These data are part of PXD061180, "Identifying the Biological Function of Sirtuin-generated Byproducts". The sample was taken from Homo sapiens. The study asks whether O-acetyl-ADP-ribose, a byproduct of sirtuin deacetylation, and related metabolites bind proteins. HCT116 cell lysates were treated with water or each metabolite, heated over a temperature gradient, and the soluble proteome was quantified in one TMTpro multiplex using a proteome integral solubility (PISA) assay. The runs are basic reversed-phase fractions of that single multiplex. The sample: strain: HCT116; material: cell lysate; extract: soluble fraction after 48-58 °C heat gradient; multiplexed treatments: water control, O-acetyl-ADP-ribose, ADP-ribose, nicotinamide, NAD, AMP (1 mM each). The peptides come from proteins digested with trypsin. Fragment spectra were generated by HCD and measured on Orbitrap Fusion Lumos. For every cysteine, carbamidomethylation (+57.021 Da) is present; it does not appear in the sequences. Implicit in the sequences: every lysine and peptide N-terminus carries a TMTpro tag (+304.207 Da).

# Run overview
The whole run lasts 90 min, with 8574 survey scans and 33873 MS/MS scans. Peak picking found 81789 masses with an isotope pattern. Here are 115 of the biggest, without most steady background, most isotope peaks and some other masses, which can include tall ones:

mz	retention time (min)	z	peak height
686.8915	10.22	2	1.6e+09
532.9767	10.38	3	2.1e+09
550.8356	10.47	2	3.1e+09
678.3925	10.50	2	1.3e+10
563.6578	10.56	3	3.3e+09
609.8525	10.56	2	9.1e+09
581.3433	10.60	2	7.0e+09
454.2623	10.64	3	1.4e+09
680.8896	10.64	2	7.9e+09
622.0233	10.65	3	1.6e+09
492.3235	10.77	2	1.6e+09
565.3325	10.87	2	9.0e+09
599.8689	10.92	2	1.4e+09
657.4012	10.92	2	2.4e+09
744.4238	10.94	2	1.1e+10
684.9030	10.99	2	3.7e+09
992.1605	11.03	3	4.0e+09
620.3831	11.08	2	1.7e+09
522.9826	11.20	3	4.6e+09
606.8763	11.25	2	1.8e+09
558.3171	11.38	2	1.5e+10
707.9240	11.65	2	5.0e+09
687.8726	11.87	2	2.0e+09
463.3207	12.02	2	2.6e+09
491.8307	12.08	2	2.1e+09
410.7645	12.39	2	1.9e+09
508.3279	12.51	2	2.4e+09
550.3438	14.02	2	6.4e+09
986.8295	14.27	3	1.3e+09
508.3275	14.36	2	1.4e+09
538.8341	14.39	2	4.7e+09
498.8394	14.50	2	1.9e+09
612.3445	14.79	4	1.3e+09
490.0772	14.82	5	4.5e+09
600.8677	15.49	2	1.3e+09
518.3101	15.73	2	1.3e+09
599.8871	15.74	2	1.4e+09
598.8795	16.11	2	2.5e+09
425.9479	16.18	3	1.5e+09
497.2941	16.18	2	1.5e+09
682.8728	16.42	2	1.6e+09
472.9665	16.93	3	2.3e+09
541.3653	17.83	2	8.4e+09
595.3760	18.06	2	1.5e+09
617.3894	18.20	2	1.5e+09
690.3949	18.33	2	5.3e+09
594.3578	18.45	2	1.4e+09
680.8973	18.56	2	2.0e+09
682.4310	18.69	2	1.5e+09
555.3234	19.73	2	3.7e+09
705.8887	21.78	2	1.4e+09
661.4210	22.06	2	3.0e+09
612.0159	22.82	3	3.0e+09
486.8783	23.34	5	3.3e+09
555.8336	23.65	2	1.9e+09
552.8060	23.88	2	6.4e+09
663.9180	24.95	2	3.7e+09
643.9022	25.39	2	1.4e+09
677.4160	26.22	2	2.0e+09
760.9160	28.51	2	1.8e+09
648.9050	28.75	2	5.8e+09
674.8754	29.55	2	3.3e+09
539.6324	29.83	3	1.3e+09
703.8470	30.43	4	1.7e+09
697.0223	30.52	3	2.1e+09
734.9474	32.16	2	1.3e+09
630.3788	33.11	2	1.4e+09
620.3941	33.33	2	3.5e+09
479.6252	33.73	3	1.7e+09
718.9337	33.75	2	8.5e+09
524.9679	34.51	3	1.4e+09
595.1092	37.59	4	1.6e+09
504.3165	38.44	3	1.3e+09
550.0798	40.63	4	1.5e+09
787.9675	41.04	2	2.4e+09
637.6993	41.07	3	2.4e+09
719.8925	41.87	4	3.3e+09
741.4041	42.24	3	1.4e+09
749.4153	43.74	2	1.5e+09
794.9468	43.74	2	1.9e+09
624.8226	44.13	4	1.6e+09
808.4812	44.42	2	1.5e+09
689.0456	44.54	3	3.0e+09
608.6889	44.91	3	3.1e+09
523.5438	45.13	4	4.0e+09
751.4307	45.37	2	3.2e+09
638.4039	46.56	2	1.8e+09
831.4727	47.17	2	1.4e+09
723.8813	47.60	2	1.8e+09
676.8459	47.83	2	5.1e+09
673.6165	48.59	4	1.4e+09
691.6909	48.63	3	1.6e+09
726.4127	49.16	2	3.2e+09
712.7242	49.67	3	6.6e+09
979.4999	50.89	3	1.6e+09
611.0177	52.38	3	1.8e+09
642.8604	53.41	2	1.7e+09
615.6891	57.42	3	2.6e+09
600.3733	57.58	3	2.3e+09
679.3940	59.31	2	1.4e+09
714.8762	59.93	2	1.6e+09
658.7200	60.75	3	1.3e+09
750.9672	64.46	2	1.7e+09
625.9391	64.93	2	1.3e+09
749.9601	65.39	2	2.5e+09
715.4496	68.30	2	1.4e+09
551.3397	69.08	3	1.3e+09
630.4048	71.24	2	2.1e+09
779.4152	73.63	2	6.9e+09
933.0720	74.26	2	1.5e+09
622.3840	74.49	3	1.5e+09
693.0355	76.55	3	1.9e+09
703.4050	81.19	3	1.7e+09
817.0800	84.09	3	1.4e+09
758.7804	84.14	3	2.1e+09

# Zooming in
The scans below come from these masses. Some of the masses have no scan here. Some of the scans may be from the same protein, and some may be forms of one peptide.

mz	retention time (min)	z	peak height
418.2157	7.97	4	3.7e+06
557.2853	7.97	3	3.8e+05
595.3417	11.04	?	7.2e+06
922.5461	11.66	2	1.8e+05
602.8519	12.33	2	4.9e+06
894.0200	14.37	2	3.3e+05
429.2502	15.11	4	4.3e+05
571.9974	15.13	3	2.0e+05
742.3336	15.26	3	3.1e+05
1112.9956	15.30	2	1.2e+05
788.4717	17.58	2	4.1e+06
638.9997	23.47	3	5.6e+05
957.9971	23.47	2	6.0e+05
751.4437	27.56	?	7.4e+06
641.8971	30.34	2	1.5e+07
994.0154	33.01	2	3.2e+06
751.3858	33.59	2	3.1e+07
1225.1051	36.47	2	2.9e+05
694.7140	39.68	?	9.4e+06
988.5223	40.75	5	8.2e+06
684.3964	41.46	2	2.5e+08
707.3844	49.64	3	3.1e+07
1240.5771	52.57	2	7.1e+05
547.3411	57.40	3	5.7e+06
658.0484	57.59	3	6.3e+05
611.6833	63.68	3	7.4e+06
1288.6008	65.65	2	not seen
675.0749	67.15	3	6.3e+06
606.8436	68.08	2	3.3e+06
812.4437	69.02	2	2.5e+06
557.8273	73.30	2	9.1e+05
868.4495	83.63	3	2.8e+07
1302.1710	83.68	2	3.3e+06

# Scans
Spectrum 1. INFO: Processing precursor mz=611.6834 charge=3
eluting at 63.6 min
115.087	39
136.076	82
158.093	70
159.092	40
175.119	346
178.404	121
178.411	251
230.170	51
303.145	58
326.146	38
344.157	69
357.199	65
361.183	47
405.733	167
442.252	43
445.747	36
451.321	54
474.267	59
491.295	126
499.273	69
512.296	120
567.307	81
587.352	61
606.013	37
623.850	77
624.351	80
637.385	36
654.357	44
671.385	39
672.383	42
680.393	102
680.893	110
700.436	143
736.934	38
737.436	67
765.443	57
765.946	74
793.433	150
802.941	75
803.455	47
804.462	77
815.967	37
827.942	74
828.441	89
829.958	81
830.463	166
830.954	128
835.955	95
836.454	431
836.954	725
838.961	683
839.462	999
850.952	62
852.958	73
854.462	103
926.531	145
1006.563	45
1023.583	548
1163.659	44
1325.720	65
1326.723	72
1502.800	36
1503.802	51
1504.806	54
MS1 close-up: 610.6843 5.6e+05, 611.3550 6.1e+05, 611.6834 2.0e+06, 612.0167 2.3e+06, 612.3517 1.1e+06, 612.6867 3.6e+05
Possible peptides:
- WYRPPELLLGER (almost certain, 99%)
Assigned peaks: {"imm. Y": 136.076, "y1-NH3": 158.093, "imm. W": 159.092, "y1": 175.119, "y3-NH3": 344.157, "y3": 361.183, "b3++": 405.733, "b4-NH3++": 445.747, "y4": 474.267, "b1": 491.295, "y9++": 512.296, "b6++": 567.307, "y5": 587.352, "precursor-NH3+++": 606.013, "b7++": 623.850, "b7++ M+1": 624.351, "b2": 654.357, "b8-H2O++": 671.385, "b8++": 680.393, "b8++ M+1": 680.893, "y6": 700.436, "b9++": 736.934, "b9++ M+1": 737.436, "b10++": 765.443, "b10++ M+1": 765.946, "b3-NH3": 793.433, "b11++": 829.958, "y8": 926.531, "y9-NH3": 1006.563, "y9": 1023.583, "y11-NH3": 1325.720, "y11-NH3 M+1": 1326.723}

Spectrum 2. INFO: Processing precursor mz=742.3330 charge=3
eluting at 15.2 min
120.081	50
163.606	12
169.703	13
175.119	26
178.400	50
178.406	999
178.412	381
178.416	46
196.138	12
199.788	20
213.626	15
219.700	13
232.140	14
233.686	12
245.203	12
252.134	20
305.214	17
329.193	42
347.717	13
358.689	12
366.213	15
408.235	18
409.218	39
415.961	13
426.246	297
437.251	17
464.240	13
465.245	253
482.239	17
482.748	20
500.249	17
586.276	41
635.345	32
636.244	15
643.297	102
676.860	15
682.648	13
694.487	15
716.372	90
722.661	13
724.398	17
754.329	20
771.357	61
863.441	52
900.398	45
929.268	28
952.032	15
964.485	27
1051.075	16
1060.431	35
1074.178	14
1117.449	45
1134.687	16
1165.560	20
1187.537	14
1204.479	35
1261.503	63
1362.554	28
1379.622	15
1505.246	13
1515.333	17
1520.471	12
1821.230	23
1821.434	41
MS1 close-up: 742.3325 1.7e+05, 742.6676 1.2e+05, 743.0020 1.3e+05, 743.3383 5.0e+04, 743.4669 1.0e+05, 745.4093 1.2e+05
Possible peptides:
- CPPGFTGSGCEQGCPPGR (almost certain, 99%)
Assigned peaks: {"imm. F": 120.081, "y1": 175.119, "y4++": 213.626, "y2": 232.140, "internal-PPG": 252.134, "whole tag": 305.214, "y3": 329.193, "y4-H2O": 408.235, "y4-NH3": 409.218, "y4": 426.246, "a1": 437.251, "b1": 465.245, "internal-PPGFT": 500.249, "y5": 586.276, "y6": 643.297, "b4": 716.372, "y7-NH3": 754.329, "y7": 771.357, "b5": 863.441, "y8": 900.398, "b6": 964.485, "y9": 1060.431, "y10": 1117.449, "b9": 1165.560, "y11": 1204.479, "y12": 1261.503, "y13": 1362.554}

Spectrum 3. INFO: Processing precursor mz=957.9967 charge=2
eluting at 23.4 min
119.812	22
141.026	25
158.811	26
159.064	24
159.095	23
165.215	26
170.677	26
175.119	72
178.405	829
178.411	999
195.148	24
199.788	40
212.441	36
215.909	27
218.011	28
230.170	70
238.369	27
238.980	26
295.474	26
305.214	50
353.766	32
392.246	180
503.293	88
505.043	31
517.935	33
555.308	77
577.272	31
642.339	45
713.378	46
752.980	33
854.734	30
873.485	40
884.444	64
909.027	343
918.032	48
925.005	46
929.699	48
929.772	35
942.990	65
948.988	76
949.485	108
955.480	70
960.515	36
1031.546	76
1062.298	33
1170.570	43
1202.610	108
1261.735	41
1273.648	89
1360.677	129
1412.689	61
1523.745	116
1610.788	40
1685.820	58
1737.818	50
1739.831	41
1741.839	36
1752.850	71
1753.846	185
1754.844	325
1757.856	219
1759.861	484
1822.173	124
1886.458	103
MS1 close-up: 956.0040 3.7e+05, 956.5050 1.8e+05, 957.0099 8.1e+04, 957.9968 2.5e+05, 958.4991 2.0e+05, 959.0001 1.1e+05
Possible peptides:
- SYSAGNASQLEQLSR (almost certain, 99%)
Assigned peaks: {"y1": 175.119, "whole tag": 305.214, "b1": 392.246, "y4": 503.293, "b2": 555.308, "b3": 642.339, "b4": 713.378, "y7": 873.485, "b6": 884.444, "precursor-H2O++": 948.988, "precursor-NH3++": 949.485, "b7": 955.480, "y8": 960.515, "y9": 1031.546, "b9": 1170.570, "y11": 1202.610, "y12": 1273.648, "y13": 1360.677, "b11": 1412.689, "y14": 1523.745}

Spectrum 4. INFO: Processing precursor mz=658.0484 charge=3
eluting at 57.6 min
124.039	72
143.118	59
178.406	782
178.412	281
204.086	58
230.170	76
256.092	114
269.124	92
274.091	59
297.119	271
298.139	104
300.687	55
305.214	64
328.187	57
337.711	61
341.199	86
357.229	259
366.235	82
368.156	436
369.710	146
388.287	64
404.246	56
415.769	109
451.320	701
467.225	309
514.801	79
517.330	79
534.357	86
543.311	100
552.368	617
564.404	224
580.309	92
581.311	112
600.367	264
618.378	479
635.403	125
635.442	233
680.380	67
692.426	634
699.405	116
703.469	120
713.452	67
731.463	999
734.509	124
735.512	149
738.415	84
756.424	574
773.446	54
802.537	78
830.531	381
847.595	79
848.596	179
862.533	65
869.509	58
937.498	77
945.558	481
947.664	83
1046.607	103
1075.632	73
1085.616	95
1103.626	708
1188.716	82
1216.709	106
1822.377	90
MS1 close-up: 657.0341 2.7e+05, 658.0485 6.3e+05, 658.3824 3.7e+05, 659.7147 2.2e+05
Possible peptides:
- T[+27.9949]LALVDTGIGM[+15.9949]TK (highly likely, 85%)
Assigned peaks: {"whole tag": 305.214, "internal-LVD": 328.187, "y3-H2O++": 341.199, "y4-H2O++": 369.710, "y1": 451.320, "y2-H2O": 534.357, "y2": 552.368, "b3-H2O": 600.367, "b3": 618.378, "y3-CH4SO": 635.403, "y4-CH4SO": 692.426, "y3": 699.405, "a4": 703.469, "b4-H2O": 713.452, "b4": 731.463, "y4-H2O": 738.415, "y4": 756.424, "a5": 802.537, "b5": 830.531, "y6-CH4SO": 862.533, "y5": 869.509, "b6": 945.558, "b7": 1046.607, "a8": 1075.632, "b8-H2O": 1085.616, "b8": 1103.626, "a9": 1188.716, "b9": 1216.709}

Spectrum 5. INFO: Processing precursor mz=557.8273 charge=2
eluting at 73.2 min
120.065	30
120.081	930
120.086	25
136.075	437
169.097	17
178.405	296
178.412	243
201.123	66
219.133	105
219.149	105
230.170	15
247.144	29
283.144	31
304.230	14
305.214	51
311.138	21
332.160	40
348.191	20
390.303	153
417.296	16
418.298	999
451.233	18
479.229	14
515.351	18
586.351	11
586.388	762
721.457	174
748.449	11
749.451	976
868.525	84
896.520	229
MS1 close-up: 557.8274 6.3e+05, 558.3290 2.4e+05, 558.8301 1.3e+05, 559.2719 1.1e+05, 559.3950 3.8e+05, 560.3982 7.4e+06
Possible peptides:
- IPAYFVT (almost certain, 99%)
Assigned peaks: {"y1": 120.065, "imm. F": 120.081, "imm. Y": 136.075, "internal-PA": 169.097, "y2-H2O": 201.123, "y2": 219.133, "internal-FV-CO": 219.149, "internal-FV": 247.144, "internal-YF-CO": 283.144, "whole tag": 305.214, "internal-YF": 311.138, "internal-PAY": 332.160, "y3-H2O": 348.191, "a1": 390.303, "b1": 418.298, "internal-PAYF": 479.229, "b2": 515.351, "b3": 586.388, "a4": 721.457, "b4": 749.451, "a5": 868.525, "b5": 896.520}

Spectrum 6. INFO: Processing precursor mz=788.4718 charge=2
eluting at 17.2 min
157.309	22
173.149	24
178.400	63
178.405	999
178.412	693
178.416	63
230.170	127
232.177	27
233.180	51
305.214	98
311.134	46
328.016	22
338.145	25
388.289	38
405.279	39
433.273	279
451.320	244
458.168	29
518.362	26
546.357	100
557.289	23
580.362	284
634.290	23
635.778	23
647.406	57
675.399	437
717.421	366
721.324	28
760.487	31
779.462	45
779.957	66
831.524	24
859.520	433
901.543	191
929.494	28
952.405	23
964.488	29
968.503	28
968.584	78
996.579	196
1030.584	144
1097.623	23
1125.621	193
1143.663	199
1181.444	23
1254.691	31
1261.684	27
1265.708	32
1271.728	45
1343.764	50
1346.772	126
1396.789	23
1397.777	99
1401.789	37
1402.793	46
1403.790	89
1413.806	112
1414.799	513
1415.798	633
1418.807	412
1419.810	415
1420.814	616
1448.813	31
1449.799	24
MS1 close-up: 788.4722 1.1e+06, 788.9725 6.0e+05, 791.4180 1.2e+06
Possible peptides:
- QLEIAHEK (almost certain, 99%)
Assigned peaks: {"whole tag": 305.214, "internal-AHE": 338.145, "a1": 405.279, "b1": 433.273, "y1": 451.320, "a2": 518.362, "b2": 546.357, "y2": 580.362, "a3": 647.406, "b3": 675.399, "y3": 717.421, "precursor-H2O++": 779.462, "precursor-NH3++": 779.957, "a5": 831.524, "b5": 859.520, "y5": 901.543, "a6": 968.584, "b6": 996.579, "y6": 1030.584, "a7": 1097.623, "b7": 1125.621, "y7": 1143.663}

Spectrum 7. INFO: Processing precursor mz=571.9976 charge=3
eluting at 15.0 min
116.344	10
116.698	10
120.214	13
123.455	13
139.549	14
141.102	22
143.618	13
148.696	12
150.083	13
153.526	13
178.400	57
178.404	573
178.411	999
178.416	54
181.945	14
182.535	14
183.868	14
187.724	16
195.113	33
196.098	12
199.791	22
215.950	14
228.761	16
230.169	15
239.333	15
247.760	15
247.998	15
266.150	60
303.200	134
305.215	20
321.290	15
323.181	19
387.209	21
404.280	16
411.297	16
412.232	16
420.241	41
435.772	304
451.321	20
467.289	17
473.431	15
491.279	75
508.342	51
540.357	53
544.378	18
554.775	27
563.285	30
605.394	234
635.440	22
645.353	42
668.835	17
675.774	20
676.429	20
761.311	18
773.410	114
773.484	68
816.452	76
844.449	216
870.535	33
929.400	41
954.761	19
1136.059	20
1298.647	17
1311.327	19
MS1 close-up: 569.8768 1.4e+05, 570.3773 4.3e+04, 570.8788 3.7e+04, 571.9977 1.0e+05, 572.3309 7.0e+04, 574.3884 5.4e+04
Possible peptides:
- DAPGAGAPPAPGK (almost certain, 99%)
Assigned peaks: {"internal-APP": 266.150, "y3++": 303.200, "whole tag": 305.215, "b1": 420.241, "y6++": 435.772, "y1": 451.321, "b2": 491.279, "y2": 508.342, "y3": 605.394, "b4": 645.353, "y4": 676.429, "b6": 773.410, "y5": 773.484, "a7": 816.452, "b7": 844.449, "y6": 870.535}

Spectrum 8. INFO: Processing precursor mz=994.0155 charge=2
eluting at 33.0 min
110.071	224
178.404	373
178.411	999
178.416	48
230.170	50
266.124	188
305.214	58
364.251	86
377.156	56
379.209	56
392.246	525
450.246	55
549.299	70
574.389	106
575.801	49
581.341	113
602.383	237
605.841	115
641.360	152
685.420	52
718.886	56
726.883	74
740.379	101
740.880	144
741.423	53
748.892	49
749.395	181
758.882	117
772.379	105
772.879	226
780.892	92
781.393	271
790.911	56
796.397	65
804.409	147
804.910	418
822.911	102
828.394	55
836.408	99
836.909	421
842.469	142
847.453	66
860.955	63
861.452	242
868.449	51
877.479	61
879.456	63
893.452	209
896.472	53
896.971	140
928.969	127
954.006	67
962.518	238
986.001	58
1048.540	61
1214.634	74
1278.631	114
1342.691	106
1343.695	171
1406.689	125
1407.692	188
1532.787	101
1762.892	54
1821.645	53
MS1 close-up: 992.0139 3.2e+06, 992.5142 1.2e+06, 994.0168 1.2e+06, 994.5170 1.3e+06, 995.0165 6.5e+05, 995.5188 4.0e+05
Possible peptides:
- SPIM[+15.9949]QGNTEQHQLAL (almost certain, 99%)
Assigned peaks: {"imm. H": 110.071, "whole tag": 305.214, "a1": 364.251, "internal-HQL": 379.209, "b1": 392.246, "internal-HQLA": 450.246, "a3": 574.389, "y5": 581.341, "b3": 602.383, "b4-CH4SO": 685.420, "b11++": 772.379, "b12++": 836.408, "b5": 877.479, "b7": 1048.540, "b9-CH4SO": 1214.634, "b9": 1278.631, "b10-CH4SO": 1342.691, "b10-CH4SO M+1": 1343.695, "b10": 1406.689, "b10 M+1": 1407.692}

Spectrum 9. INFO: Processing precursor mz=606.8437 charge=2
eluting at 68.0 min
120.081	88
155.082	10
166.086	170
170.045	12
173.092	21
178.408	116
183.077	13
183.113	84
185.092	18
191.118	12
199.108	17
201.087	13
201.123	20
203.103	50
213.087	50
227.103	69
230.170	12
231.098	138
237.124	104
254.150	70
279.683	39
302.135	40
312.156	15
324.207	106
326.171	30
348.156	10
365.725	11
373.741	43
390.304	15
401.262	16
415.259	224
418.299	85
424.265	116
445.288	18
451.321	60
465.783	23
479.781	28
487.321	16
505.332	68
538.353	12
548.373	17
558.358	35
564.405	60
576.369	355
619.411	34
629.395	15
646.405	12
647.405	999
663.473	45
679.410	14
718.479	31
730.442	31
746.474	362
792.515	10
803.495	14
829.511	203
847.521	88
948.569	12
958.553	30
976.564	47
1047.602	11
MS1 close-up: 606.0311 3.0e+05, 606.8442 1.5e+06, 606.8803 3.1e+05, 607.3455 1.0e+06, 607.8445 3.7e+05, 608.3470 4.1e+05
Possible peptides:
- LSAAVTEAF (almost certain, 99%)
Assigned peaks: {"imm. F": 120.081, "y1": 166.086, "internal-EA-CO": 173.092, "internal-EA-H2O": 183.077, "internal-VT-H2O": 183.113, "internal-EA": 201.087, "internal-VT": 201.123, "internal-TE-CO": 203.103, "internal-TE-H2O": 213.087, "internal-TE": 231.098, "y2": 237.124, "internal-TEA": 302.135, "y3-H2O": 348.156, "a1": 390.304, "b1": 418.299, "b2-H2O": 487.321, "b2": 505.332, "a3": 548.373, "b3-H2O": 558.358, "b3": 576.369, "a4": 619.411, "b4-H2O": 629.395, "b4": 647.405, "a5": 718.479, "b5": 746.474, "b6-H2O": 829.511, "b6": 847.521, "a7": 948.569, "b7-H2O": 958.553, "b7": 976.564, "b8": 1047.602}

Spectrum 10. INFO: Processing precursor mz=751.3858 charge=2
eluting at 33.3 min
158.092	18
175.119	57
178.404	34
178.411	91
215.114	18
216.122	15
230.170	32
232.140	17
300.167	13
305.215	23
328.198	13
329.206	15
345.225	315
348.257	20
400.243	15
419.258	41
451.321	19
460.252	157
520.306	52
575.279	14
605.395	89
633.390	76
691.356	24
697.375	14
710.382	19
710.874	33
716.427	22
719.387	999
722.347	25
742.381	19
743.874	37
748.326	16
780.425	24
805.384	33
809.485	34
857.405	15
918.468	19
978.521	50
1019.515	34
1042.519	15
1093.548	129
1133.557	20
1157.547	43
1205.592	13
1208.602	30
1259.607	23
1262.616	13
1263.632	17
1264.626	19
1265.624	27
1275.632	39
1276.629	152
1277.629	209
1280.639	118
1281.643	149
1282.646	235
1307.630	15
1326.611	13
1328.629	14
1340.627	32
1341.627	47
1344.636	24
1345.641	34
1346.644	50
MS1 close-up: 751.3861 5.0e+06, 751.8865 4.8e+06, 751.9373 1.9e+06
Possible peptides:
- NTIM[+15.9949]FDDIGR (almost certain, 99%)
Assigned peaks: {"y1-NH3": 158.092, "y1": 175.119, "y2-NH3": 215.114, "y2": 232.140, "whole tag": 305.215, "y3-NH3": 328.198, "y3": 345.225, "b1": 419.258, "y4": 460.252, "b2": 520.306, "y5": 575.279, "a3": 605.395, "b3": 633.390, "b4-CH4SO": 716.427, "precursor-CH4SO++": 719.387, "y6": 722.347, "precursor-H2O++": 742.381, "b4": 780.425, "y7-CH4SO": 805.384, "y8-CH4SO": 918.468, "b6-CH4SO": 978.521, "y9-CH4SO": 1019.515, "b6": 1042.519, "b7-CH4SO": 1093.548, "b7": 1157.547}

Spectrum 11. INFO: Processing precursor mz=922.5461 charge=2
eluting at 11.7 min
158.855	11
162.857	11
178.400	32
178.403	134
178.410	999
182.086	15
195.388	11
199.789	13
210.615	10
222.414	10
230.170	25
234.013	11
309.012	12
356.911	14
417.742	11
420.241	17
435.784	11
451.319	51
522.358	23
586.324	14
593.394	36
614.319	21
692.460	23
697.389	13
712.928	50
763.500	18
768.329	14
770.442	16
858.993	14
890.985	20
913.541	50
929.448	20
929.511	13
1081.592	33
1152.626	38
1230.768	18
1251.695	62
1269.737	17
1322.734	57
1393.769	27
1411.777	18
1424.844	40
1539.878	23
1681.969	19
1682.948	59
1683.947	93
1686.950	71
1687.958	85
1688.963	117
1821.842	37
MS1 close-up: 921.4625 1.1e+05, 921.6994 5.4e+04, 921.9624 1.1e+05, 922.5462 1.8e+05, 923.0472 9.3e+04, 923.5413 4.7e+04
Possible peptides: unknown

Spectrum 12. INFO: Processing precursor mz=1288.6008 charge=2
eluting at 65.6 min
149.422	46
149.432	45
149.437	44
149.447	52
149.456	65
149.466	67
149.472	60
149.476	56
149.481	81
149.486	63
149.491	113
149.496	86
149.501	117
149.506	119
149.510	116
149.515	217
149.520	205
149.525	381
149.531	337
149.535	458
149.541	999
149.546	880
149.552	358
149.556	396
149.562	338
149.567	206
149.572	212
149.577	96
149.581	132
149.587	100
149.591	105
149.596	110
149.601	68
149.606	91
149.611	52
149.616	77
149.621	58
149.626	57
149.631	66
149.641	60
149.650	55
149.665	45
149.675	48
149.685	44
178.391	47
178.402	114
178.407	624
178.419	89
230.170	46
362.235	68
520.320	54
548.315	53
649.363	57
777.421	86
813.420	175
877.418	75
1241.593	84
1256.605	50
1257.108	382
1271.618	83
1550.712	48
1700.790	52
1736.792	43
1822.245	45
Possible peptides:
- GWTQWYDLTEDGTRPQAM[+15.9949]T (highly likely, 90%)
Assigned peaks: {"b1": 362.235, "a2": 520.320, "b2": 548.315, "b3": 649.363, "b4": 777.421, "y8-CH4SO": 813.420, "y8": 877.418, "b7": 1241.593, "precursor-CH4SO++": 1256.605, "y12-CH4SO": 1271.618}

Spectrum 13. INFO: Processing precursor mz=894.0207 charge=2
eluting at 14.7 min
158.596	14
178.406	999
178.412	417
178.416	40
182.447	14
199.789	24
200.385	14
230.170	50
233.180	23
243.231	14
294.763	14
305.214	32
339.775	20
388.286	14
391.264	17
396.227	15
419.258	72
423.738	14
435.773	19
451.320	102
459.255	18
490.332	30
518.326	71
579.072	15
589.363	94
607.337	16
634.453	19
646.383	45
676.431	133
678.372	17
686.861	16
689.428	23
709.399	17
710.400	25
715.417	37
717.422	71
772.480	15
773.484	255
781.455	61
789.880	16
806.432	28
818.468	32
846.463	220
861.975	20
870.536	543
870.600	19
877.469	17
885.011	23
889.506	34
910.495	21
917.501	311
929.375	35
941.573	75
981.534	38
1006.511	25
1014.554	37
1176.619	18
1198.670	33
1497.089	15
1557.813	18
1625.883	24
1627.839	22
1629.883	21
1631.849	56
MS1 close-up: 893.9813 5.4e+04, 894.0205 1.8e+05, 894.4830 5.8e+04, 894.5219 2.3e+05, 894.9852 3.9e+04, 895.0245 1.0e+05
Possible peptides:
- NVAGAEAPPPQK (almost certain, 99%)
Assigned peaks: {"whole tag": 305.214, "a1": 391.264, "b1": 419.258, "y1": 451.320, "a2": 490.332, "b2": 518.326, "b3": 589.363, "b4": 646.383, "y3": 676.431, "a5": 689.428, "b5": 717.422, "y4": 773.484, "a6": 818.468, "b6": 846.463, "y5": 870.536, "precursor-H2O++": 885.011, "a7": 889.506, "b7": 917.501, "y6": 941.573, "b8": 1014.554, "y9": 1198.670}

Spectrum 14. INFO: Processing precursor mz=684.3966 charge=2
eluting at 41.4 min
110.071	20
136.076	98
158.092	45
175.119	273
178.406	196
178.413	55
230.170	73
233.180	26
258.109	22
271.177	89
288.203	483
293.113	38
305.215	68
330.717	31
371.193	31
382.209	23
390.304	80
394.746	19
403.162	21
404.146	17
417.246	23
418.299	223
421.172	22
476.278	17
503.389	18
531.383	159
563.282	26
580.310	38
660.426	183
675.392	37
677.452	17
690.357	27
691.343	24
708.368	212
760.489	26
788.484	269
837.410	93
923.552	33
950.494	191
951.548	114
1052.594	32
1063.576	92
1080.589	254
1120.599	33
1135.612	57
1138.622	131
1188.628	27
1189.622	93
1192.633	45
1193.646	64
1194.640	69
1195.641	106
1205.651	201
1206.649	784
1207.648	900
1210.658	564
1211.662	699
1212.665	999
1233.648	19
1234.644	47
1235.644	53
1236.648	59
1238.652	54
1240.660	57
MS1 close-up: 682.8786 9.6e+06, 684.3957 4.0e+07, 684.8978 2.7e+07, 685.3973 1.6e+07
Possible peptides:
- LIEQYELR (almost certain, 99%)
Assigned peaks: {"imm. Y": 136.076, "y1-NH3": 158.092, "y1": 175.119, "y2-NH3": 271.177, "y2": 288.203, "whole tag": 305.215, "internal-IEQ": 371.193, "a1": 390.304, "internal-EQY-H2O": 403.162, "y3": 417.246, "b1": 418.299, "internal-EQY": 421.172, "a2": 503.389, "b2": 531.383, "y4-NH3": 563.282, "y4": 580.310, "b3": 660.426, "precursor-H2O++": 675.392, "y5-H2O": 690.357, "y5-NH3": 691.343, "y5": 708.368, "a4": 760.489, "b4": 788.484, "y6": 837.410, "a5": 923.552, "y7": 950.494, "b5": 951.548, "a6": 1052.594, "b6": 1080.589}

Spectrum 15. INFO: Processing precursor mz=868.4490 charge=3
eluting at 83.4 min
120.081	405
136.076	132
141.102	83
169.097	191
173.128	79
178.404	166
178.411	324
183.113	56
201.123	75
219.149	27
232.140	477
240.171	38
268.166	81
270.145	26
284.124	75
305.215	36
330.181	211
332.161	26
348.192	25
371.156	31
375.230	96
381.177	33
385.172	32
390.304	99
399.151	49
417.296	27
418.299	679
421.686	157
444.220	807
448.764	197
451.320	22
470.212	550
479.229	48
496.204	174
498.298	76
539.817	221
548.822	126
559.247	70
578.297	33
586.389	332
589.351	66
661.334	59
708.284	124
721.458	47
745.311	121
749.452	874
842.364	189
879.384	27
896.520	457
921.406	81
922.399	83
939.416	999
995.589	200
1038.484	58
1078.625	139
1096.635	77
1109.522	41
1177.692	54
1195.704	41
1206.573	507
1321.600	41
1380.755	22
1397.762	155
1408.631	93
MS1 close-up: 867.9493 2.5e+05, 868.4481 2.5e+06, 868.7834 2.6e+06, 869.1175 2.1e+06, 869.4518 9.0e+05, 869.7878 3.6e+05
Against scan 5, this peptide measures about 1488.69 Da heavier. Shared peaks include scan 5's b1, b3, b4 and b5.
Possible peptides:
- IPAYFVTVSDPAVPPGEDPDGR (almost certain, 99%)
Assigned peaks: {"imm. F": 120.081, "imm. Y": 136.076, "internal-PA-CO": 141.102, "internal-PA": 169.097, "internal-VT-CO": 173.128, "internal-VT-H2O": 183.113, "internal-VT": 201.123, "y2": 232.140, "internal-PAV": 268.166, "internal-DPA": 284.124, "whole tag": 305.215, "internal-FVT-H2O": 330.181, "internal-PAY": 332.161, "internal-FVT": 348.192, "internal-SDPA": 371.156, "internal-PPGE": 381.177, "a1": 390.304, "internal-PGED": 399.151, "b1": 418.299, "y8++": 421.686, "y4": 444.220, "y9++": 470.212, "internal-PAYF": 479.229, "internal-PPGED": 496.204, "y5": 559.247, "internal-PAYFV": 578.297, "b3": 586.389, "a4": 721.458, "y7": 745.311, "b4": 749.452, "y8": 842.364, "b5": 896.520, "y9-H2O": 921.406, "y9": 939.416, "b6": 995.589, "y10": 1038.484, "b7-H2O": 1078.625, "b7": 1096.635, "y11": 1109.522, "b8-H2O": 1177.692, "b8": 1195.704, "y12": 1206.573, "y13": 1321.600, "b10": 1397.762, "y14": 1408.631}

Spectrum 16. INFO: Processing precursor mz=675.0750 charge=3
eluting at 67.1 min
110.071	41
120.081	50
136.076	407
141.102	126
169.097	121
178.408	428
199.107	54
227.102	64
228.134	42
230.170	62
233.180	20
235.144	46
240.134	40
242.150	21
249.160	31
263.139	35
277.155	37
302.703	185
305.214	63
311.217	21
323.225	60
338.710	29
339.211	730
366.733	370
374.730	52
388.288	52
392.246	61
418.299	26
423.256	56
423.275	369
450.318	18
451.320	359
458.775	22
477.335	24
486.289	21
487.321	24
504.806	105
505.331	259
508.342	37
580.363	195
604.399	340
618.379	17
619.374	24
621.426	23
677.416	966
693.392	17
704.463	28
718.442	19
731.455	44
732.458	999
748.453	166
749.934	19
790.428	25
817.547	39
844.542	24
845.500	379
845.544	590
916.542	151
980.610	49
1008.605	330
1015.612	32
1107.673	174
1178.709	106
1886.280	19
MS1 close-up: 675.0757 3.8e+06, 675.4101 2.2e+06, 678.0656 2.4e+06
Possible peptides:
- SIVQLYVAPAPEK (almost certain, 99%)
Assigned peaks: {"imm. Y": 136.076, "internal-AP-CO": 141.102, "internal-AP": 169.097, "internal-PE-CO": 199.107, "internal-PE": 227.102, "internal-VQ": 228.134, "internal-YV-CO": 235.144, "internal-APA": 240.134, "internal-QL": 242.150, "internal-LY-CO": 249.160, "internal-YV": 263.139, "internal-LY": 277.155, "whole tag": 305.214, "y3++": 339.211, "y4++": 374.730, "b1": 392.246, "y5++": 423.256, "y1": 451.320, "y6++": 458.775, "a2": 477.335, "b2-H2O": 487.321, "b2": 505.331, "y2": 580.363, "b3": 604.399, "y3": 677.416, "a4": 704.463, "b4": 732.458, "y4": 748.453, "a5": 817.547, "y5": 845.500, "b5": 845.544, "y6": 916.542, "a6": 980.610, "b6": 1008.605, "y7": 1015.612, "b7": 1107.673, "b8": 1178.709}

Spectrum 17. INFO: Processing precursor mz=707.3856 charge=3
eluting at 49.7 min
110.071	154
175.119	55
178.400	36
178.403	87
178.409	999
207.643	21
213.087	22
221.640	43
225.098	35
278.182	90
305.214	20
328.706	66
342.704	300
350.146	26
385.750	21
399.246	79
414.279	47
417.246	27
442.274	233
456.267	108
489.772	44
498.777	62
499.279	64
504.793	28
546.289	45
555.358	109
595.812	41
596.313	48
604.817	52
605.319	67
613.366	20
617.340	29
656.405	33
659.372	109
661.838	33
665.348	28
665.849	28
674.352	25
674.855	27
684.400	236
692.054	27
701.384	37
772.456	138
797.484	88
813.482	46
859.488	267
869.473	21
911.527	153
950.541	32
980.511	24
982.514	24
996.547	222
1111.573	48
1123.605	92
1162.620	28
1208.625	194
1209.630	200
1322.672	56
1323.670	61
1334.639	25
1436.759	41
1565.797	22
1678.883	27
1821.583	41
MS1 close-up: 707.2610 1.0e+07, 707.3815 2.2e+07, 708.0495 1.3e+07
Possible peptides:
- HLEINPDHPIMETLR selected as M+1 (almost certain, 98%)
Assigned peaks: {"imm. H": 110.071, "y1": 175.119, "internal-PD": 213.087, "b1++": 221.640, "b2++": 278.182, "whole tag": 305.214, "b3++": 342.704, "internal-PDH": 350.146, "b4++": 399.246, "a1": 414.279, "b1": 442.274, "b5++": 456.267, "b6++": 504.793, "b2": 555.358, "a3": 656.405, "b3": 684.400, "b4": 797.484, "b5": 911.527, "b7": 1123.605}

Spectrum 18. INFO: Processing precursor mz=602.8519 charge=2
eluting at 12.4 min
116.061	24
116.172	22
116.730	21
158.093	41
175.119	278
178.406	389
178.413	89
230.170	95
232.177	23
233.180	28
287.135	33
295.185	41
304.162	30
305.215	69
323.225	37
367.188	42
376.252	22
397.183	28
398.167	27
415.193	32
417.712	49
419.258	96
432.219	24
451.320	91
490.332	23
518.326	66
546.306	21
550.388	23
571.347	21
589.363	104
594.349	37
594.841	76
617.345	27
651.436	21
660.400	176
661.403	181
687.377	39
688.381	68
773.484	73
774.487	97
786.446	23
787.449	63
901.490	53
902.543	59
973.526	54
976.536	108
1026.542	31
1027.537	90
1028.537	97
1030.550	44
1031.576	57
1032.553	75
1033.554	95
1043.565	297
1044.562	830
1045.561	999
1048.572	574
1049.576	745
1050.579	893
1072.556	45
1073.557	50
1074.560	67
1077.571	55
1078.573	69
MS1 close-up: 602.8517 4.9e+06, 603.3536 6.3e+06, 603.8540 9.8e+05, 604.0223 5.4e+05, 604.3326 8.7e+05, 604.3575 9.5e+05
Possible peptides:
- NVAALQER (highly likely, 90%)
Assigned peaks: {"y1-NH3": 158.093, "y1": 175.119, "y2-NH3": 287.135, "y2": 304.162, "whole tag": 305.215, "y3-NH3": 415.193, "b1": 419.258, "y3": 432.219, "a2": 490.332, "b2": 518.326, "b3-H2O": 571.347, "b3": 589.363, "b4": 660.400, "y6": 687.377, "b5": 773.484, "y7": 786.446}

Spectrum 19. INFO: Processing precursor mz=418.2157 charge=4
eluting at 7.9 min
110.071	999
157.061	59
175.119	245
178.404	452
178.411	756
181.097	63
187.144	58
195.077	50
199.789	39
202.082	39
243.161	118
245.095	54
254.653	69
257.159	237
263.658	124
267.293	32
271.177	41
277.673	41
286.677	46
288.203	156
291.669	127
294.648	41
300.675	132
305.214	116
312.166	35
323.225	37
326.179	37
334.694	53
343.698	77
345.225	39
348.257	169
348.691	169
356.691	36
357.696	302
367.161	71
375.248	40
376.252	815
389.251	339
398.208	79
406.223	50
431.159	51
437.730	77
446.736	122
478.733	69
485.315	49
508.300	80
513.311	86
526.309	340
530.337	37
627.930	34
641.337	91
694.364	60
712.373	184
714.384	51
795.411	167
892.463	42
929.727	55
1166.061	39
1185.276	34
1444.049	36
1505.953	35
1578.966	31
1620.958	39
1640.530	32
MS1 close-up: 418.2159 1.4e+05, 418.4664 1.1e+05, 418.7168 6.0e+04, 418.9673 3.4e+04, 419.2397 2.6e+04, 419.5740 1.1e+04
Possible peptides:
- AHSNPM[+15.9949]ADHTLR (almost certain, 99%)
Assigned peaks: {"imm. H": 110.071, "y1": 175.119, "internal-SN": 202.082, "internal-PM[+15.9949]": 245.095, "y4-H2O++": 254.653, "b2++": 257.159, "y4++": 263.658, "y2-NH3": 271.177, "y2": 288.203, "b3-H2O++": 291.669, "b3++": 300.675, "whole tag": 305.214, "y5-H2O++": 312.166, "a1": 348.257, "b4-H2O++": 348.691, "y6++": 356.691, "b4++": 357.696, "b1": 376.252, "y3": 389.251, "b5++": 406.223, "internal-PM[+15.9949]AD": 431.159, "y8-CH4SO++": 446.736, "y8++": 478.733, "a2": 485.315, "y4-H2O": 508.300, "b2": 513.311, "y4": 526.309, "y5": 641.337, "y6-H2O": 694.364, "y6": 712.373, "b4": 714.384, "y7-CH4SO": 795.411, "y8-CH4SO": 892.463}

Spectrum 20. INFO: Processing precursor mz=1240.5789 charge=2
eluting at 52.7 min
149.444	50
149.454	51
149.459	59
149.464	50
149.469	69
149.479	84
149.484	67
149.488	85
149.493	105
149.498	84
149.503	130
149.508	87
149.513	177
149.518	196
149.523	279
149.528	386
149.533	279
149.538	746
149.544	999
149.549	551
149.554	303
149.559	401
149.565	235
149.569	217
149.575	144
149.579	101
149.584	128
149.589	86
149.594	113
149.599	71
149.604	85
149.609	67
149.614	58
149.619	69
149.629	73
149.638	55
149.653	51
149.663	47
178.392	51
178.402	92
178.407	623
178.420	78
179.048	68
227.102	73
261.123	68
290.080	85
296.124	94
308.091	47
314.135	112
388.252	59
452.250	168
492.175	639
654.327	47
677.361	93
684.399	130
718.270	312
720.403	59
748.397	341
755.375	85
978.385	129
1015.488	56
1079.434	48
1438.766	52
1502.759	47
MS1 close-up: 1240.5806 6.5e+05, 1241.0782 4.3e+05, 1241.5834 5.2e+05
Possible peptides:
- M[+15.9949]PQAPPSLCVTPYPEPSEC (almost certain, 99%)
Assigned peaks: {"y1": 179.048, "y2-H2O": 290.080, "y2": 308.091, "b1": 452.250, "y4": 492.175, "b3": 677.361, "b4-CH4SO": 684.399, "y6": 718.270, "a4": 720.403, "b4": 748.397, "y8": 978.385, "y9": 1079.434, "b11-CH4SO": 1438.766, "b11": 1502.759}

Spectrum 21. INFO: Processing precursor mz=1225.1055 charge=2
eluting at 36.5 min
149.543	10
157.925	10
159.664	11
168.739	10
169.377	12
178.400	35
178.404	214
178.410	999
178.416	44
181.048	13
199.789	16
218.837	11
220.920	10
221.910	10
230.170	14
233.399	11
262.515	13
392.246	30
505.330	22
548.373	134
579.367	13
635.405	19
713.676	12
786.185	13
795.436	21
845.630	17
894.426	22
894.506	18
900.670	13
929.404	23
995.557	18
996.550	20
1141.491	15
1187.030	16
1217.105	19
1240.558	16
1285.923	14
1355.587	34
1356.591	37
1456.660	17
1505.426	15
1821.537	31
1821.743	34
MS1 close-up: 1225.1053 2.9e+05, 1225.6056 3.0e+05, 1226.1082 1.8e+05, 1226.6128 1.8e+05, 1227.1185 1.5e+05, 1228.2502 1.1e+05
Possible peptides:
- SIGCGDCSVDVTVCSPK (almost certain, 99%)
Assigned peaks: {"b1": 392.246, "b2": 505.330, "y2": 548.373, "y3": 635.405, "y4": 795.436, "b6": 894.426, "y5": 894.506, "y6": 995.557, "b8": 1141.491, "b9": 1240.558, "b10": 1355.587, "b10 M+1": 1356.591}

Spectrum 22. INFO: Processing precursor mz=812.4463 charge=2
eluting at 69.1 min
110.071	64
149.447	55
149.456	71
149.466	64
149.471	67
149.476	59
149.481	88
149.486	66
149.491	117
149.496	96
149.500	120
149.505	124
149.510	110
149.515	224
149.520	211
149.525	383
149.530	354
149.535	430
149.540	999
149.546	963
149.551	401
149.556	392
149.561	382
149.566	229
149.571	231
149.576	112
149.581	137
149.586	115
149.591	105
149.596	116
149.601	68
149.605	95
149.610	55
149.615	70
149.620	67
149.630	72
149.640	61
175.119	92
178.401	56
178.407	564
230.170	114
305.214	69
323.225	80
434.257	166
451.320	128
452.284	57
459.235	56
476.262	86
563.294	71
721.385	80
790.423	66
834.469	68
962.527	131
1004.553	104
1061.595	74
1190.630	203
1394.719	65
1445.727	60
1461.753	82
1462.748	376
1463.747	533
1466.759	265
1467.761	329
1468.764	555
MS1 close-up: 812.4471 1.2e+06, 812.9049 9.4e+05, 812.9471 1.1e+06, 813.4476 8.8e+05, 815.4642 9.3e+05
Possible peptides:
- EWTLQVSPFGR (highly likely, 90%)
Assigned peaks: {"y1": 175.119, "whole tag": 305.214, "b1": 434.257, "y4-NH3": 459.235, "y4": 476.262, "y5": 563.294, "b3": 721.385, "y7": 790.423, "b4": 834.469, "b5": 962.527, "y9": 1004.553, "b6": 1061.595, "y10": 1190.630}

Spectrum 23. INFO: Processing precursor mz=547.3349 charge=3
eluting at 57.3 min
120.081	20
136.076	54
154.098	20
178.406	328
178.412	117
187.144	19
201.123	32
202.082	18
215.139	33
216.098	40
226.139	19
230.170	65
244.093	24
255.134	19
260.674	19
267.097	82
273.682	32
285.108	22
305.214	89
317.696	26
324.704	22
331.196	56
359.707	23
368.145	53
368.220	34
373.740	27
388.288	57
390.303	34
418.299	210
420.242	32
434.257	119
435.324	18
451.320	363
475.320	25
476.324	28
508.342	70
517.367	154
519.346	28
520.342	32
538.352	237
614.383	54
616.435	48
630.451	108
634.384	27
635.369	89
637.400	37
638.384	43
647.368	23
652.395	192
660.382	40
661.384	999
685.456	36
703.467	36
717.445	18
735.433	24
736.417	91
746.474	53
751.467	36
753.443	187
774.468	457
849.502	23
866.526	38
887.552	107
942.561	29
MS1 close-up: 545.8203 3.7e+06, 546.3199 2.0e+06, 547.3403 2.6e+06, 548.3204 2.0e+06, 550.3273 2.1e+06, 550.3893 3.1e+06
Possible peptides:
- LQDILTNSK (almost certain, 99%)
Assigned peaks: {"internal-LT-CO": 187.144, "internal-NS": 202.082, "internal-LT": 215.139, "internal-TN": 216.098, "internal-QD": 244.093, "y2-H2O++": 260.674, "whole tag": 305.214, "y3-H2O++": 317.696, "y4-H2O++": 368.220, "a1": 390.303, "b1": 418.299, "y1": 451.320, "y2-H2O": 520.342, "y2": 538.352, "y3-H2O": 634.384, "y3-NH3": 635.369, "y3": 652.395, "b3": 661.384, "y4-H2O": 735.433, "y4-NH3": 736.417, "a4": 746.474, "y4": 753.443, "b4": 774.468, "y5-NH3": 849.502, "y5": 866.526, "b5": 887.552}

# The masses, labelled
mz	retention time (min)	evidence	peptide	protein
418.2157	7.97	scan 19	AHSNPM[+15.9949]ADHTLR	METTL1
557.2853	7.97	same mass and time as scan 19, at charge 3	AHSNPM[+15.9949]ADHTLR	METTL1
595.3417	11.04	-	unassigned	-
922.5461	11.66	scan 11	unassigned	-
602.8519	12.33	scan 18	NVAALQER	GRIPAP1
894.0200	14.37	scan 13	NVAGAEAPPPQK	METTL1
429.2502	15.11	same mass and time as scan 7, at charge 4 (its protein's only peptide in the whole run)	DAPGAGAPPAPGK	PPP6R2 (rests on one peptide)
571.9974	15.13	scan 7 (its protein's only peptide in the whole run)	DAPGAGAPPAPGK	PPP6R2 (rests on one peptide)
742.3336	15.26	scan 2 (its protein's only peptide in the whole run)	CPPGFTGSGCEQGCPPGR	MEGF6 (rests on one peptide)
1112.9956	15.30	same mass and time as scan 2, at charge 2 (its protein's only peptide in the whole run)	CPPGFTGSGCEQGCPPGR	MEGF6 (rests on one peptide)
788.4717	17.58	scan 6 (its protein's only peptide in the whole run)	QLEIAHEK	LRPAP1 (rests on one peptide)
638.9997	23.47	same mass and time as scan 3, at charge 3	SYSAGNASQLEQLSR	KANK1
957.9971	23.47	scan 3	SYSAGNASQLEQLSR	KANK1
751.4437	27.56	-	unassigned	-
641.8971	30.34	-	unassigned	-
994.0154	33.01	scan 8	SPIM[+15.9949]QGNTEQHQLAL	CDK9
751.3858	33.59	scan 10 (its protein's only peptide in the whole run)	NTIM[+15.9949]FDDIGR	UBLCP1 (rests on one peptide)
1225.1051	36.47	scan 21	SIGCGDCSVDVTVCSPK	KANK1
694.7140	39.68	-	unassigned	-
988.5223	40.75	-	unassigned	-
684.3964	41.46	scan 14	LIEQYELR	TXLNA
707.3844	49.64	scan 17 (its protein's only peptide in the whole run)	HLEINPDHPIMETLR selected as M+1	HSP90AB3P (rests on one peptide)
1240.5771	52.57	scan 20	M[+15.9949]PQAPPSLCVTPYPEPSEC	VARS1
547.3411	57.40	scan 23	LQDILTNSK	GRIPAP1
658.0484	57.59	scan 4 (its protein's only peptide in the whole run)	T[+27.9949]LALVDTGIGM[+15.9949]TK	HSP90AB3P (rests on one peptide)
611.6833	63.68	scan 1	WYRPPELLLGER	CDK9
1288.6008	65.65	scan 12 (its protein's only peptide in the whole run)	GWTQWYDLTEDGTRPQAM[+15.9949]T	ESYT2 (rests on one peptide)
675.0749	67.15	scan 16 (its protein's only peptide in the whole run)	SIVQLYVAPAPEK	SLC46A1 (rests on one peptide)
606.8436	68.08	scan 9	LSAAVTEAF	VARS1
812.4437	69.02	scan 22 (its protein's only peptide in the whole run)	EWTLQVSPFGR	FAM185A (rests on one peptide)
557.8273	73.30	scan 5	IPAYFVT	VARS1
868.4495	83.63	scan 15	IPAYFVTVSDPAVPPGEDPDGR	VARS1
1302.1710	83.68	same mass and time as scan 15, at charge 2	IPAYFVTVSDPAVPPGEDPDGR	VARS1

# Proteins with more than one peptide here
- Scans 1 and 8: 2 peptides of Cyclin-dependent kinase 9 (CDK9, P50750). These scans cover residues 193-204 and 226-240 of its 372 residues.
- Scans 3 and 21: 2 peptides of KN motif and ankyrin repeat domain-containing protein 1 (KANK1, Q14678). These scans cover residues 323-337 and 627-643 of its 1352 residues.
- Scans 4 and 17: 2 peptides of Putative heat shock protein HSP 90-beta-3 (HSP90AB3P, Q58FF7). These scans cover residues 83-95 and 498-512 of its 597 residues.
- Scans 5, 9, 15 and 20: 4 peptides of Valine--tRNA ligase (VARS1, P26640). These scans cover residues 451-459, 731-752 and 1079-1097 of its 1264 residues.
- Scans 13 and 19: 2 peptides of tRNA (guanine-N(7)-)-methyltransferase (METTL1, Q9UBP6). These scans cover residues 7-18 and 25-36 of its 276 residues.
- Scans 18 and 23: 2 peptides of GRIP1-associated protein 1 (GRIPAP1, Q4V328). These scans cover residues 150-157 and 632-640 of its 841 residues.